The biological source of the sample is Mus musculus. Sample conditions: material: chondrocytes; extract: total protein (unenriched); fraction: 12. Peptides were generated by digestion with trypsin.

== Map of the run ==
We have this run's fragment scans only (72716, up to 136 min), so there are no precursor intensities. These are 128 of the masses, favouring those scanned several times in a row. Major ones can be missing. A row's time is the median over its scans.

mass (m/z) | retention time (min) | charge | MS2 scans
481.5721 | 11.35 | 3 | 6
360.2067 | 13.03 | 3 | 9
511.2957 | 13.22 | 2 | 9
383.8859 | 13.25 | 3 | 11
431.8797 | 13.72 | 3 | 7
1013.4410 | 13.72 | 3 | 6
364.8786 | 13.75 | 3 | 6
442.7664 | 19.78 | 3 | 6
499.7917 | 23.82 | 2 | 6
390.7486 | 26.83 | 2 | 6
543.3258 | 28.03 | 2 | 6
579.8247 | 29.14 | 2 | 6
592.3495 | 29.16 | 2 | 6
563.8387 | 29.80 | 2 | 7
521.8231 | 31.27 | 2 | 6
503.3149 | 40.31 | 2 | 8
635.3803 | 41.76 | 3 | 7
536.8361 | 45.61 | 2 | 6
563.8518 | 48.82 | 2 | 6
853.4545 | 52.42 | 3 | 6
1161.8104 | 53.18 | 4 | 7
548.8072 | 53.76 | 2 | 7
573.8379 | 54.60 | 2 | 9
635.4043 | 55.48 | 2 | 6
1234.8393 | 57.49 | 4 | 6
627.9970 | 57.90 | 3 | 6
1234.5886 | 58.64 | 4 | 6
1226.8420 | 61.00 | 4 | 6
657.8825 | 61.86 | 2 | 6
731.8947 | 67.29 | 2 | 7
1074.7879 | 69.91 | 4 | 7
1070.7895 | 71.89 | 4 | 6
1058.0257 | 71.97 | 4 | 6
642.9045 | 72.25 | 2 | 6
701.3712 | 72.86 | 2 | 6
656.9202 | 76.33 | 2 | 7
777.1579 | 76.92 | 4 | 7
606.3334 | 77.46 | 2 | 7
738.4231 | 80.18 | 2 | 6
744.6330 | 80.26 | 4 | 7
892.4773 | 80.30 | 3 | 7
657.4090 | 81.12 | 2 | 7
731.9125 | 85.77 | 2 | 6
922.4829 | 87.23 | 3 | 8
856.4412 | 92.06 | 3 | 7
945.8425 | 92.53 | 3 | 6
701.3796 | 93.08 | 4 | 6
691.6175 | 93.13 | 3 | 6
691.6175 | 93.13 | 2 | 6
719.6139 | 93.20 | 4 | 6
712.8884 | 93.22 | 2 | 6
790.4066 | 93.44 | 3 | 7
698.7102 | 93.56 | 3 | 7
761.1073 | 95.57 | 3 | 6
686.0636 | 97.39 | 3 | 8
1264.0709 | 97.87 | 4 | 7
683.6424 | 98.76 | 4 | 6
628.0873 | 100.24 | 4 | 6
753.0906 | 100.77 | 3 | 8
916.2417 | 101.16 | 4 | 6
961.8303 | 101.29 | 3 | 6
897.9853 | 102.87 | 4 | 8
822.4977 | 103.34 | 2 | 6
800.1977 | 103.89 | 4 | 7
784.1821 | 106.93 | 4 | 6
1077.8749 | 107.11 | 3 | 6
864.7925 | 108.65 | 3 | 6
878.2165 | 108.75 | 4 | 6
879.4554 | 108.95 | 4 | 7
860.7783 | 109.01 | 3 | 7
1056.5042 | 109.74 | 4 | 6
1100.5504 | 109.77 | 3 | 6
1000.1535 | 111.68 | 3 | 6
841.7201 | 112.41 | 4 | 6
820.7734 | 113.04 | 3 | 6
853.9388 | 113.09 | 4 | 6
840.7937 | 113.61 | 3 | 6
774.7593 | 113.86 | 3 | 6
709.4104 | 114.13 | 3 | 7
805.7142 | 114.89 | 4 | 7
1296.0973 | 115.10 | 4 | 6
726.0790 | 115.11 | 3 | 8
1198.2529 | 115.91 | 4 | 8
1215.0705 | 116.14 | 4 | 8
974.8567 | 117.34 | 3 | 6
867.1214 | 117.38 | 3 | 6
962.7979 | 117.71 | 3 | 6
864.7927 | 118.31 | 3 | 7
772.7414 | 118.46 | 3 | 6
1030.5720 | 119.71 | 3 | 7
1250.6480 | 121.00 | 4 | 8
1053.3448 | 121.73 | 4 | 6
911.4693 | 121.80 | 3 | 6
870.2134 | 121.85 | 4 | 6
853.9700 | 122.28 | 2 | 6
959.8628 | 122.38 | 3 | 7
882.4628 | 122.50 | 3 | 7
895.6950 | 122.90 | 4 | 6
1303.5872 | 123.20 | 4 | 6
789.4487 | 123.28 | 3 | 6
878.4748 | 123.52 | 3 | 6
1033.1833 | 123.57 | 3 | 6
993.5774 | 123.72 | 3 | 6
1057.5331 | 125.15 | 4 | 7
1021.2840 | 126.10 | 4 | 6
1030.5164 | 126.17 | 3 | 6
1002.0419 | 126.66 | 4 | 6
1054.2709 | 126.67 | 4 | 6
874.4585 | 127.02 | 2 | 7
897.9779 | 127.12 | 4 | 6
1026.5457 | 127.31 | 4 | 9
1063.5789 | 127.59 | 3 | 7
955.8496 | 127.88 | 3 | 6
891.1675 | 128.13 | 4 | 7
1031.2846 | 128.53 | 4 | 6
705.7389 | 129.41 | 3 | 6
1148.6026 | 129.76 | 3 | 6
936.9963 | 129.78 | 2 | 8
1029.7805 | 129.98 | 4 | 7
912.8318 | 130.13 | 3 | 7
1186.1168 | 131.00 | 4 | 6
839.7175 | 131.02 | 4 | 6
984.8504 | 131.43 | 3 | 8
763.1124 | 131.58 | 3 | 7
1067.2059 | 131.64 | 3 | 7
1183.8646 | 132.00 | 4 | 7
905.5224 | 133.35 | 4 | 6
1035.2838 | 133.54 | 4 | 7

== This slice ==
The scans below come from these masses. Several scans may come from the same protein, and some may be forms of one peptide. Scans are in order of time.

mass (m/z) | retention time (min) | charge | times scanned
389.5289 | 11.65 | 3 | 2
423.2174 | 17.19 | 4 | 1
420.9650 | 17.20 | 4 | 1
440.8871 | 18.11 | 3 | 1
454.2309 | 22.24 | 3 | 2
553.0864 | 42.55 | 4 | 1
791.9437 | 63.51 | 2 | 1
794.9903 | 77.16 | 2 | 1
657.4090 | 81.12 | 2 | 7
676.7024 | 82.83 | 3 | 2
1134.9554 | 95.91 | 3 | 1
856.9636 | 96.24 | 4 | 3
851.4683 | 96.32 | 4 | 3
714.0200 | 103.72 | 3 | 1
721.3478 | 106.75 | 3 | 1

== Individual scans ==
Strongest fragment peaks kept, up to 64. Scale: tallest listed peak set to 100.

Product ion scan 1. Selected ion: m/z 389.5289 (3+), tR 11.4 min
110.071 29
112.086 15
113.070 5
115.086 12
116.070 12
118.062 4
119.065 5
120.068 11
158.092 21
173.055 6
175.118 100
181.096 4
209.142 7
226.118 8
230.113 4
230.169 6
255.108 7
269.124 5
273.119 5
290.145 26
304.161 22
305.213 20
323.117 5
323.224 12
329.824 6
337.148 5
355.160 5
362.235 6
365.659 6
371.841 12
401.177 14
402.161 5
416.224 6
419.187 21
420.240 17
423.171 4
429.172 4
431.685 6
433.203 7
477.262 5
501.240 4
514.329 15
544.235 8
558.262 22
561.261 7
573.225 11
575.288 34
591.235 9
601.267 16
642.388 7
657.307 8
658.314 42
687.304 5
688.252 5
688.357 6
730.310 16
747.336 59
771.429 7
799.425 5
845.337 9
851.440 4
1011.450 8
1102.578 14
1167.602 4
Leading candidate: [TMTpro]-DGDREDR
Estimated probability: 99%
Alternatives: -
Peak labels: 175.12 (y1), 747.34 (y6), 575.29 (y4), 290.15 (y2), 558.26 (y4-NH3), 419.19 (y3), 158.09 (y1-NH3), 305.21 (tag ion), 420.24 (b1), 730.31 (y6-NH3), 112.09 (imm R-NH3), 401.18 (y3-H2O), 365.66 (y6-NH3 2+), 173.06 (internal GD), 337.15 (y5-NH3 2+), 273.12 (y2-NH3), 477.26 (b2), 402.16 (y3-NH3)

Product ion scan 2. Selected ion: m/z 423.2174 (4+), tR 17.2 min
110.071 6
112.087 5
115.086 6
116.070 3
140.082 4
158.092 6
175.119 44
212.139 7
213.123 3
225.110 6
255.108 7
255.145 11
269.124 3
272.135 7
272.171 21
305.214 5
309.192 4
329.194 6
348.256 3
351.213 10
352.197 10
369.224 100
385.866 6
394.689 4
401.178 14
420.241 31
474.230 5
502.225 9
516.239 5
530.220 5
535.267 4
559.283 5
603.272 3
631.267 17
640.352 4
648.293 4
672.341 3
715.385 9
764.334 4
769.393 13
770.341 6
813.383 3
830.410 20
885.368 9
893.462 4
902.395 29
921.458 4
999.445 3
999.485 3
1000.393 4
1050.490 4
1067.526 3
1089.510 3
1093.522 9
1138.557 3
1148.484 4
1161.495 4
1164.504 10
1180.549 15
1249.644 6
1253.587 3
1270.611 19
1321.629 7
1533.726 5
Leading candidate: [TMTpro]-DDRTEERDPPR
Estimated probability: 99%
Alternatives: -
Peak labels: 369.22 (y3), 175.12 (y1), 420.24 (b1), 272.17 (y2), 1270.61 (y10), 401.18 (internal ERD), 769.39 (y6), 255.15 (y2-NH3), 352.20 (y3-NH3), 351.21 (y3-H2O), 502.23 (internal DRTE), 1321.63 (b8), 272.14 (internal DR), 385.87 (y9 3+), 158.09 (y1-NH3), 112.09 (imm R-NH3), 530.22 (internal EERD), 305.21 (tag ion), 516.24 (internal RTEE), 640.35 (y5), 921.46 (b5), 535.27 (b2), 893.46 (a5), 999.49 (y8), 1138.56 (y9-NH3), 1253.59 (y10-NH3)

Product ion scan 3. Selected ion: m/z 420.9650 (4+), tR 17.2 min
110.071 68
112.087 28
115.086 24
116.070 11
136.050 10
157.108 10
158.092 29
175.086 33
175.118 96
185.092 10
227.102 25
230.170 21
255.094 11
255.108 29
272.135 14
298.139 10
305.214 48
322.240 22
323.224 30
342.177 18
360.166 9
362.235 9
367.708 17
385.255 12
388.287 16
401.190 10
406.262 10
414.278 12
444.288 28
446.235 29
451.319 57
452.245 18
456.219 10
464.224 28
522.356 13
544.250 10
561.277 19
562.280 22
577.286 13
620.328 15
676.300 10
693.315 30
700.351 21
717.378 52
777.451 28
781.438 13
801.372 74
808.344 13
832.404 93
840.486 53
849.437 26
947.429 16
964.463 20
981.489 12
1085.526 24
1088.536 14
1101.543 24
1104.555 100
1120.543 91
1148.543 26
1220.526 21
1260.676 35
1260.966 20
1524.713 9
Leading candidate: [TMTpro]-RGTDDDRPSW[Oxidation]R
Estimated probability: 70%
Alternatives: -
Peak labels: 175.12 (y1), 832.40 (y6), 717.38 (y5), 305.21 (tag ion), 158.09 (y1-NH3), 112.09 (imm R-NH3), 464.22 (y3), 849.44 (b5), 700.35 (y5-NH3), 1220.53 (y10), 964.46 (b6), 561.28 (y4), 367.71 (b4 2+), 947.43 (y7), 272.14 (y4-H2O 2+), 157.11 (y1-H2O), 544.25 (y4-NH3), 456.22 (internal DRPS), 360.17 (y2-NH3)

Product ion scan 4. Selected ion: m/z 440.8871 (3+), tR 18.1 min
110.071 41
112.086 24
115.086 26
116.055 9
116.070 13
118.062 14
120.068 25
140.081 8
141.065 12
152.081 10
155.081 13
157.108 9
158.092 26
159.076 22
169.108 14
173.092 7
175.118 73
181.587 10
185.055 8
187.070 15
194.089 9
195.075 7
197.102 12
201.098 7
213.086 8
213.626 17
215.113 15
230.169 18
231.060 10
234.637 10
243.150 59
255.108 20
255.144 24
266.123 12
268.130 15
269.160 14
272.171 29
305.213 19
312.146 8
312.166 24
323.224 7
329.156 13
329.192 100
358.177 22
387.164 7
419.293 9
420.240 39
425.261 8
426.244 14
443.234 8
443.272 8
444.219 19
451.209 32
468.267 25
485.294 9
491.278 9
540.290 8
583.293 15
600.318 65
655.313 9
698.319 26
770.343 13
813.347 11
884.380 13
Leading candidate: [TMTpro]-N[Deamidated]ADDDRGPR
Estimated probability: 99%
Alternatives: -
Peak labels: 329.19 (y3), 175.12 (y1), 600.32 (y5), 243.15 (y4 2+), 420.24 (b1), 451.21 (y8 2+), 272.17 (y2), 158.09 (y1-NH3), 698.32 (y6-NH3), 468.27 (y4-NH3), 112.09 (imm R-NH3), 312.17 (y3-NH3), 255.14 (y2-NH3), 159.08 (internal AD-CO), 358.18 (y6 2+), 305.21 (tag ion), 187.07 (internal AD), 583.29 (y5-NH3), 329.16 (internal DRG), 884.38 (y8-NH3), 155.08 (internal GP), 813.35 (y7-NH3), 231.06 (internal DD), 234.64 (y4-NH3 2+), 157.11 (y1-H2O), 485.29 (y4), 491.28 (b2), 387.16 (internal DDR)

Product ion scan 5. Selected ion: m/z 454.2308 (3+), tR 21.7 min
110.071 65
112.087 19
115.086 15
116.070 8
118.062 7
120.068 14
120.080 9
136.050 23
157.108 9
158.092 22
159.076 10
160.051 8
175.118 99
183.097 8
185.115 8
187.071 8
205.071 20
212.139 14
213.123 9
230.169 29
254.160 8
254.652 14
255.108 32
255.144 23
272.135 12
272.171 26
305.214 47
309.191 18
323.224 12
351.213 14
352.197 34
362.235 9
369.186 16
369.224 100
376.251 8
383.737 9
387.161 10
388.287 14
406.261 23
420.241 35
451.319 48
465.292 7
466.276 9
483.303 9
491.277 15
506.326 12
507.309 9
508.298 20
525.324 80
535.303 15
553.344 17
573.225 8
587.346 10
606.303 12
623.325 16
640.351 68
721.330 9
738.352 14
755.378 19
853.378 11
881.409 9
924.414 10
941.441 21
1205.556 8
Leading candidate: [TMTpro]-N[Deamidated]ADDDRPPR
Estimated probability: 99%
Alternatives: -
Peak labels: 369.22 (y3), 175.12 (y1), 525.32 (y4), 640.35 (y5), 305.21 (tag ion), 420.24 (b1), 352.20 (y3-NH3), 272.17 (y2), 255.14 (y2-NH3), 158.09 (y1-NH3), 941.44 (y8), 508.30 (y4-NH3), 755.38 (y6), 112.09 (imm R-NH3), 623.33 (y5-NH3), 369.19 (y6-H2O 2+), 491.28 (b2), 254.65 (y4-NH3 2+), 351.21 (y3-H2O), 738.35 (y6-NH3), 606.30 (b3), 272.14 (internal DR), 853.38 (y7-NH3), 924.41 (y8-NH3), 387.16 (internal DDR), 159.08 (internal AD-CO), 157.11 (y1-H2O), 721.33 (b4), 254.16 (y2-H2O), 185.12 (y3 2+), 187.07 (internal AD)

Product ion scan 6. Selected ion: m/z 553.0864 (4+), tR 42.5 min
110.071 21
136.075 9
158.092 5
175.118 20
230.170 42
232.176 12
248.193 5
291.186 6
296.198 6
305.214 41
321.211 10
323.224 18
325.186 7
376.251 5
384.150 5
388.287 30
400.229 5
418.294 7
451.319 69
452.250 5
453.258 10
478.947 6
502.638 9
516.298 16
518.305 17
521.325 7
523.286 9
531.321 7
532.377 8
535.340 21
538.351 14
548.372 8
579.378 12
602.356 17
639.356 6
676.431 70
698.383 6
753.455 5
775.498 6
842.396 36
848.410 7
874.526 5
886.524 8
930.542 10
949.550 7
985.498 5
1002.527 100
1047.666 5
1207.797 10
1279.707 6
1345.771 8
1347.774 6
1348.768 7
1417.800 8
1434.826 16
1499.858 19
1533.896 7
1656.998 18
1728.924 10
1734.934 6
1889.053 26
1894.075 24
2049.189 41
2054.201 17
Leading candidate: [TMTpro]-RSAPGGGN[Deamidated]K[TMTpro]VPQK[TMTpro]
Estimated probability: 80%
Alternatives: -
Peak labels: 1002.53 (b8), 676.43 (y3), 451.32 (y1), 305.21 (tag ion), 602.36 (b3-NH3), 1434.83 (b9), 579.38 (y2), 1207.80 (y5), 1417.80 (b9-NH3), 1533.90 (b10), 531.32 (b2-NH3), 325.19 (internal VPQ), 478.95 (b9 3+), 775.50 (y4), 985.50 (b8-NH3), 384.15 (internal PGGGN[Deamidated])

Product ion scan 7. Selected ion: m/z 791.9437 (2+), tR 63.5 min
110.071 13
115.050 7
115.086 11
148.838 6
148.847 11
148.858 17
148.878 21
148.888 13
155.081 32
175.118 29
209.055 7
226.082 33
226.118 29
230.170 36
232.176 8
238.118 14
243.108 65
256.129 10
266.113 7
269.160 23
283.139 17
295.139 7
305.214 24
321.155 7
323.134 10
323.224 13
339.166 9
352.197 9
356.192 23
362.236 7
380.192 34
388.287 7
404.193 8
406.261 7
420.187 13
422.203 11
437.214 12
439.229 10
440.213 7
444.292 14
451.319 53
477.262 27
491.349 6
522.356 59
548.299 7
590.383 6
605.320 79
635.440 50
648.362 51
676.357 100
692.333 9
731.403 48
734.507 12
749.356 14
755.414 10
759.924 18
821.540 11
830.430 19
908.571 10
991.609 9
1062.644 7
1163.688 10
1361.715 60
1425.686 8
Leading candidate: NQLTAM[Oxidation]SSVLAK[TMTpro]
Estimated probability: 99%
Alternatives: -
Peak labels: 243.11 (b2), 522.36 (y2), 451.32 (y1), 635.44 (y3), 226.08 (b2-NH3), 305.21 (tag ion), 356.19 (b3), 734.51 (y4), 821.54 (y5), 908.57 (y6), 439.23 (b4-H2O), 1163.69 (y9-CH4SO), 991.61 (y7-CH4SO), 339.17 (b3-NH3), 440.21 (b4-NH3), 1062.64 (y8-CH4SO)

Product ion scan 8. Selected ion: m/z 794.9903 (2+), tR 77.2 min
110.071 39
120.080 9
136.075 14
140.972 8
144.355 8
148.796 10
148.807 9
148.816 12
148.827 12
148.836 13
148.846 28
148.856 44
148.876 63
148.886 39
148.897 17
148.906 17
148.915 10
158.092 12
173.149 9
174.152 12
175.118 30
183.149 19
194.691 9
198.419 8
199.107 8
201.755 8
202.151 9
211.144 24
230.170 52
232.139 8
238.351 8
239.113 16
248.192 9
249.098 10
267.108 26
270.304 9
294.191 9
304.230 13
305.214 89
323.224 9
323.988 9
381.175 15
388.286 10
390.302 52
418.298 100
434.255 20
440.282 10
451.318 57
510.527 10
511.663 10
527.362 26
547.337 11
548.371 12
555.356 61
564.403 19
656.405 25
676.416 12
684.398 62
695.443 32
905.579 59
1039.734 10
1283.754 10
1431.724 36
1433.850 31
Leading candidate: [TMTpro]-IHEPIMLK[TMTpro]
Estimated probability: 95%
Alternatives: -
Peak labels: 418.30 (b1), 305.21 (tag ion), 684.40 (b3), 555.36 (b2), 905.58 (y5), 451.32 (y1), 390.30 (a1), 110.07 (imm H), 695.44 (y3), 527.36 (a2), 656.41 (a3), 564.40 (y2)

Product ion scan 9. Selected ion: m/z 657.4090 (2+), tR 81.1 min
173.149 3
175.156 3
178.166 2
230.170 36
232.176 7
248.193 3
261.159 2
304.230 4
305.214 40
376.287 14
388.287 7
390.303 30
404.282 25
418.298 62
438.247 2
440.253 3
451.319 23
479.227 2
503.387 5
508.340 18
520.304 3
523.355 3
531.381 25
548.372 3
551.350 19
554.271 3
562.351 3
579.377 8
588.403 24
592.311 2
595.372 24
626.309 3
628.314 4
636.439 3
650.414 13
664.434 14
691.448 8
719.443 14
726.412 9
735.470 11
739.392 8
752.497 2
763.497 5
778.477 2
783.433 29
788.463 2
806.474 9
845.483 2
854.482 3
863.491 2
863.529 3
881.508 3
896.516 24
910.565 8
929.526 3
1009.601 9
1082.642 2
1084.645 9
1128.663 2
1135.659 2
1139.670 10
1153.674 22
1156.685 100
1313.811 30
Leading candidate: [TMTpro]-LLGMSGK[TMTpro]
Estimated probability: 99%
Alternatives: -
Peak labels: 418.30 (b1), 305.21 (tag ion), 390.30 (a1), 1313.81 (parent), 783.43 (y5), 531.38 (b2), 588.40 (b3), 595.37 (y3), 896.52 (y6), 451.32 (y1), 508.34 (y2), 719.44 (b4), 726.41 (y4), 806.47 (b5), 691.45 (a4), 503.39 (a2), 440.25 (y6-NH3 2+), 863.49 (b6), 778.48 (a5), 845.48 (b6-H2O), 788.46 (b5-H2O)

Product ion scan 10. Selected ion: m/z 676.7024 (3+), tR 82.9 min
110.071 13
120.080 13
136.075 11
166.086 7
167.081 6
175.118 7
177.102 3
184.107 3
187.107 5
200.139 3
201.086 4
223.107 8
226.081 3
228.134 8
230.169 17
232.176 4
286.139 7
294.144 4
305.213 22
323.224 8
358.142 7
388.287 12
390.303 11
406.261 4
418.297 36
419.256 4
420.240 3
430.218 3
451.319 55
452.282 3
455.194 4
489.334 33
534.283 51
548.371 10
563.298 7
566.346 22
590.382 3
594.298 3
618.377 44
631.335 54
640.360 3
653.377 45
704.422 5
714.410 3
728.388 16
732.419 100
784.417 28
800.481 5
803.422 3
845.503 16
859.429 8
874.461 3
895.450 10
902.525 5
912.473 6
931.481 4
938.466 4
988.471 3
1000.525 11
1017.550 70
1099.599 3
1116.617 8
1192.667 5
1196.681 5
Leading candidate: [TMTpro]-IAENLGDVQMSDK[TMTpro]
Estimated probability: 99%
Alternatives: -
Peak labels: 732.42 (b4), 1017.55 (b7), 451.32 (y1), 653.38 (y3), 618.38 (b3), 418.30 (b1), 489.33 (b2), 784.42 (y4), 305.21 (tag ion), 566.35 (y2), 845.50 (b5), 1000.53 (b7-NH3), 390.30 (a1), 895.45 (y5-NH3), 1116.62 (b8), 228.13 (internal NL), 286.14 (internal LGD), 912.47 (y5), 704.42 (a4), 902.53 (b6), 201.09 (internal AE), 590.38 (a3), 714.41 (b4-H2O), 200.14 (internal NL-CO), 1099.60 (b8-NH3)
Looks chimeric with: [TMTpro]-TFSYAGFEM[Oxidation]QPK[TMTpro] [z=3] - 548.37 (y2), 640.36 (b3), 803.42 (b4), 874.46 (b5), 931.48 (b6)

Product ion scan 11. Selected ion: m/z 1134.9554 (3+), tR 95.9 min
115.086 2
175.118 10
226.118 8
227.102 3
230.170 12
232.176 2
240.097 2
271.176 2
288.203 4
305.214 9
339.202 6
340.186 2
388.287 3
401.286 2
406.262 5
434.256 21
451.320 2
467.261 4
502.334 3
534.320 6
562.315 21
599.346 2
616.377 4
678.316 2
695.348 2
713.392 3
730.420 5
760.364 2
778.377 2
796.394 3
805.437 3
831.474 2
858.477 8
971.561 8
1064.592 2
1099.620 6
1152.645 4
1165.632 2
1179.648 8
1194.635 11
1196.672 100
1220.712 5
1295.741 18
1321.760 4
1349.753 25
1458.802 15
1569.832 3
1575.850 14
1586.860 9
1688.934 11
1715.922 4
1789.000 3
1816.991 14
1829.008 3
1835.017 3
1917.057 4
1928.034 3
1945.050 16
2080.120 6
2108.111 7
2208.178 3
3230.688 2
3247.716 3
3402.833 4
Leading candidate: [TMTpro]-EQPEK[TMTpro]EPELQQYVPQLQNNTILR
Estimated probability: 99%
Alternatives: -
Peak labels: 1196.67 (y10), 1349.75 (b6), 434.26 (b1), 562.32 (b2), 1295.74 (y11), 1945.05 (b11), 1458.80 (y12), 1575.85 (b8), 1816.99 (b10), 1688.93 (b9), 175.12 (y1), 1586.86 (y13), 305.21 (tag ion), 858.48 (y7), 1179.65 (y10-NH3), 226.12 (internal QP), 971.56 (y8), 2108.11 (b12), 534.32 (a2), 1099.62 (y9), 2080.12 (a12), 339.20 (internal PQL), 730.42 (y6), 406.26 (a1), 1220.71 (b5), 1321.76 (a6), 467.26 (internal PQLQ), 616.38 (y5), 3402.83 (parent), 1917.06 (a11), 288.20 (y2), 713.39 (y6-NH3), 227.10 (internal PE), 1928.03 (b11-NH3), 1569.83 (y13-NH3), 502.33 (y4), 1789.00 (a10), 695.35 (internal PQLQNN), 599.35 (y5-NH3), 401.29 (y3), 340.19 (internal PEL), 271.18 (y2-NH3)

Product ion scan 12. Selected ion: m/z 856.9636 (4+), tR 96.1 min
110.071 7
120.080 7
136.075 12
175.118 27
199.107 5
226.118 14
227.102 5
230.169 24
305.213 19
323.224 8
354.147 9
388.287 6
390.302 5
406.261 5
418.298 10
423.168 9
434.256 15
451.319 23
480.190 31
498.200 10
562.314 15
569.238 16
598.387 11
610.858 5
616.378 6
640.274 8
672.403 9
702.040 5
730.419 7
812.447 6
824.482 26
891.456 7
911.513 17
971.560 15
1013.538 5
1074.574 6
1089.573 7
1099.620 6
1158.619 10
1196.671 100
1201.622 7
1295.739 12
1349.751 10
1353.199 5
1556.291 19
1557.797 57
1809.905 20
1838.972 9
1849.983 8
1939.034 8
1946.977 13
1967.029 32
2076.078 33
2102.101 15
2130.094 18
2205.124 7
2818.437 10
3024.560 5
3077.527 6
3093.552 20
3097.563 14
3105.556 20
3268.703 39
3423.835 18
Relative to scan 11, this peptide measures about 21.98 Da heavier. Recurring here: that scan's b6, y1, y5, y6, y8, y9, y10 and y11. Moved by the same mass: scan 11's b10 to 1838.97, b11 to 1967.03, b12 to 2130.09.
Leading candidate: [TMTpro]-EQPEK[TMTpro]EPELQQYVPQLQNNTILR with a sodium ion in place of a proton (+21.982 Da); the site is not settled
Estimated probability: 90%
Alternatives: -
Peak labels: 1196.67 (y10), 2076.08 (y17), 1967.03 (b11), 175.12 (y1), 305.21 (tag ion), 2130.09 (b12), 562.31 (b2), 434.26 (b1), 971.56 (y8), 2102.10 (a12), 1295.74 (y11), 136.08 (imm Y), 1349.75 (b6), 1838.97 (b10), 1939.03 (a11), 2205.12 (y18), 730.42 (y6), 1099.62 (y9), 616.38 (y5), 610.86 (b5 2+), 406.26 (a1), 3024.56 (b20)

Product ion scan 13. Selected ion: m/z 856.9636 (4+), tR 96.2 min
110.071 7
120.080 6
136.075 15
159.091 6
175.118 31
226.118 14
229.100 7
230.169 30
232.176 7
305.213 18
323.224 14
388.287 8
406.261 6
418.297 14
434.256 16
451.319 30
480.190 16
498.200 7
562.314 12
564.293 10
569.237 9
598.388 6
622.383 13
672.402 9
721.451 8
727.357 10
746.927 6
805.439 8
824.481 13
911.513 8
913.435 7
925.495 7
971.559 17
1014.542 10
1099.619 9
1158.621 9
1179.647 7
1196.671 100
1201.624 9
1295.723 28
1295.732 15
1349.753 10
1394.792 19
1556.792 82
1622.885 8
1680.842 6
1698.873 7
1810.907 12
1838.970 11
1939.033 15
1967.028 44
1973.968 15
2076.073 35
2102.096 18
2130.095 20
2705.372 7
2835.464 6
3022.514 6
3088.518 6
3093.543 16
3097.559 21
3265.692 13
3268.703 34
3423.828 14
Leading candidate: [TMTpro]-EQPEK[TMTpro]EPELQQYVPQLQNNTILR with a sodium ion in place of a proton (+21.982 Da); the site is not settled
Estimated probability: 40%
Alternatives: -
Peak labels: 1196.67 (y10), 1967.03 (b11), 2076.07 (y17), 175.12 (y1), 2130.10 (b12), 305.21 (tag ion), 2102.10 (a12), 971.56 (y8), 434.26 (b1), 1295.73 (y11), 136.08 (imm Y), 1939.03 (a11), 562.31 (b2), 1838.97 (b10), 1349.75 (b6), 1099.62 (y9), 1179.65 (y10-NH3), 406.26 (a1)

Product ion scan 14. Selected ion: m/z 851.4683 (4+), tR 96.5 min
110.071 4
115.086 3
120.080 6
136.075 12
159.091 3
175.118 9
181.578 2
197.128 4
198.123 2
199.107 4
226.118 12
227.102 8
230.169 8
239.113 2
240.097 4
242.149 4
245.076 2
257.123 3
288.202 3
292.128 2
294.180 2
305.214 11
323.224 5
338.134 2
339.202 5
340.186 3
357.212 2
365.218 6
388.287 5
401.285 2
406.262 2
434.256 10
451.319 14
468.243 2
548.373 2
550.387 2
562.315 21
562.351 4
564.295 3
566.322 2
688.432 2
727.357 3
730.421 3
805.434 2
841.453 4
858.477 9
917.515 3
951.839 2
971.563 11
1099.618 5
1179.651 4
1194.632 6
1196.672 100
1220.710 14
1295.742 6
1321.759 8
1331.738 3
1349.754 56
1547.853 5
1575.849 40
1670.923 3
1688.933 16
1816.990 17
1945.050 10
Same neutral mass as scan 11, at another charge. Shared peaks include that scan's y2, y3, y6, y7, y8, y9, y10 and y11.
Leading candidate: [TMTpro]-EQPEK[TMTpro]EPELQQYVPQLQNNTILR
Estimated probability: 99%
Alternatives: -
Peak labels: 1196.67 (y10), 1349.75 (b6), 1575.85 (b8), 562.32 (b2), 1816.99 (b10), 1688.93 (b9), 1220.71 (b5), 136.08 (imm Y), 226.12 (internal QP), 971.56 (y8), 305.21 (tag ion), 1945.05 (b11), 434.26 (b1), 858.48 (y7), 175.12 (y1), 227.10 (internal PE), 1321.76 (a6), 1295.74 (y11), 1547.85 (a8), 1099.62 (y9), 339.20 (internal PQL), 562.35 (internal EK[TMTpro]), 1179.65 (y10-NH3), 199.11 (internal PE-CO), 841.45 (y7-NH3), 197.13 (internal VP), 242.15 (internal LQ), 1670.92 (b9-H2O), 1331.74 (b6-H2O), 730.42 (y6), 257.12 (internal QQ), 340.19 (internal PEL), 288.20 (y2), 401.29 (y3), 406.26 (a1), 292.13 (internal QY), 198.12 (internal QP-CO), 468.24 (internal PELQ)

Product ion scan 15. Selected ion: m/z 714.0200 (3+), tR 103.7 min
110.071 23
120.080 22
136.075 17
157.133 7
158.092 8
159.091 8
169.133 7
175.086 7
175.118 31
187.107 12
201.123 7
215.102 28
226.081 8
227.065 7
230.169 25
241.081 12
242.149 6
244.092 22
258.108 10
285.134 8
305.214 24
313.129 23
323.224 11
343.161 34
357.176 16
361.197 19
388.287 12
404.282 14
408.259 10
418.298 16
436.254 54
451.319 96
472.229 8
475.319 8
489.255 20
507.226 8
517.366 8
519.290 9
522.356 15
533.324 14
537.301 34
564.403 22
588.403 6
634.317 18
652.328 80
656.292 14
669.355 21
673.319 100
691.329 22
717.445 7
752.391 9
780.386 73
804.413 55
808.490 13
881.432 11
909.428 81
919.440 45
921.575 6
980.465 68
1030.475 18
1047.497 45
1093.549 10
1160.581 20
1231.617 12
Leading candidate: [TMTpro]-MTDQEAIQDLW[Oxidation]QWR
Estimated probability: 90%
Alternatives: -
Peak labels: 673.32 (y4-H2O), 909.43 (b5), 652.33 (b3), 780.39 (b4), 980.47 (b6), 804.41 (y5), 436.25 (b1), 919.44 (y6), 1047.50 (y7), 537.30 (b2), 175.12 (y1), 305.21 (tag ion), 244.09 (internal DQ), 691.33 (y4), 1160.58 (y8), 489.26 (y3), 361.20 (y2), 1030.48 (y7-NH3), 634.32 (b3-H2O), 357.18 (internal IQD), 1231.62 (y9), 881.43 (a5), 1093.55 (b7), 408.26 (a1), 258.11 (internal QE), 519.29 (b2-H2O), 752.39 (a4), 158.09 (y1-NH3), 159.09 (imm W), 472.23 (y3-NH3), 242.15 (internal IQ)

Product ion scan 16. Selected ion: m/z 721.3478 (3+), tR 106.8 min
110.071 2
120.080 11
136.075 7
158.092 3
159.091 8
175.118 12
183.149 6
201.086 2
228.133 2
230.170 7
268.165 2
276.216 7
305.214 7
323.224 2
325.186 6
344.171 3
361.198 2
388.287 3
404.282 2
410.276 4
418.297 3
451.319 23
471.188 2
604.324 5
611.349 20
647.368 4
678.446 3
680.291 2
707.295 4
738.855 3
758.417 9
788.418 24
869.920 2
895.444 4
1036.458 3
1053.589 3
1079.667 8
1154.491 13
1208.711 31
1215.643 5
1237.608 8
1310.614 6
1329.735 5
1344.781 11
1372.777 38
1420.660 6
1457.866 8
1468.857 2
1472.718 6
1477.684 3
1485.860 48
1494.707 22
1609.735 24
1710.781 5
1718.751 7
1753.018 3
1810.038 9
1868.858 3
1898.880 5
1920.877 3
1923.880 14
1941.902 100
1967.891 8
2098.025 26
Leading candidate: [TMTpro]-M[Oxidation]TDQEAIQDLWQWR with a sodium ion in place of a proton (+21.982 Da) (unlocalised)
Estimated probability: 90%
Alternatives: -
Peak labels: 788.42 (y5), 1609.74 (y12), 1494.71 (y11), 175.12 (y1), 159.09 (imm W), 1237.61 (b8), 305.21 (tag ion), 1310.61 (b9-CH4SO), 604.32 (b3-CH4SO), 1710.78 (y13), 344.17 (y2-NH3), 1477.68 (y11-NH3), 158.09 (y1-NH3), 1036.46 (y7-NH3), 738.86 (y11-H2O 2+), 361.20 (y2)

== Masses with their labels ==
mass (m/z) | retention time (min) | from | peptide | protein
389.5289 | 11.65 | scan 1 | [TMTpro]-DGDREDR | Eif3a
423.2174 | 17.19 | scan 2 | [TMTpro]-DDRTEERDPPR | Eif3a
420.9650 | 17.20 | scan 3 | [TMTpro]-RGTDDDRPSW[Oxidation]R (uncertain) | Eif3a, if the peptide is right
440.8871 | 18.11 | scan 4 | [TMTpro]-N[Deamidated]ADDDRGPR | Eif3a
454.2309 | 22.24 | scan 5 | [TMTpro]-N[Deamidated]ADDDRPPR | Eif3a
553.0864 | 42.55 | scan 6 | [TMTpro]-RSAPGGGN[Deamidated]K[TMTpro]VPQK[TMTpro] (uncertain) | Npm1, if the peptide is right
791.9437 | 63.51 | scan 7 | NQLTAM[Oxidation]SSVLAK[TMTpro] | Eif3a
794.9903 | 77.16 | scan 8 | [TMTpro]-IHEPIMLK[TMTpro] | Eif3a
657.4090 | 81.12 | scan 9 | [TMTpro]-LLGMSGK[TMTpro] | Npm1
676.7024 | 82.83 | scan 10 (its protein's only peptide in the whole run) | [TMTpro]-IAENLGDVQMSDK[TMTpro] | Clpb (rests on one peptide)
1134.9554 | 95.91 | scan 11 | [TMTpro]-EQPEK[TMTpro]EPELQQYVPQLQNNTILR | Eif3a
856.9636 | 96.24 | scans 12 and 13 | [TMTpro]-EQPEK[TMTpro]EPELQQYVPQLQNNTILR plus a sodium ion in place of a proton (+21.982 Da), site not determined | Eif3a
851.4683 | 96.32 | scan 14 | [TMTpro]-EQPEK[TMTpro]EPELQQYVPQLQNNTILR | Eif3a
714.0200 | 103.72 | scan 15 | [TMTpro]-MTDQEAIQDLW[Oxidation]QWR | Npm1
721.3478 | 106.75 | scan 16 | [TMTpro]-M[Oxidation]TDQEAIQDLWQWR with a sodium ion in place of a proton (+21.982 Da) (unlocalised) | Npm1

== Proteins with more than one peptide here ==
- Scans 1, 2, 4, 5, 7, 8, 11, 12 and 14: 7 peptides of Eukaryotic translation initiation factor 3 subunit A (Eif3a, P23116). These scans cover residues 46-53, 416-438, 521-532, 991-999, 1062-1070, 1193-1199 and 1282-1292 of its 1344 residues. Scans 3 and 13 may belong here too.
- Scans 9, 15 and 16: 2 peptides of Nucleophosmin (Npm1, Q61937). These scans cover residues 135-141 and 276-289 of its 292 residues. Scan 6 may belong here too.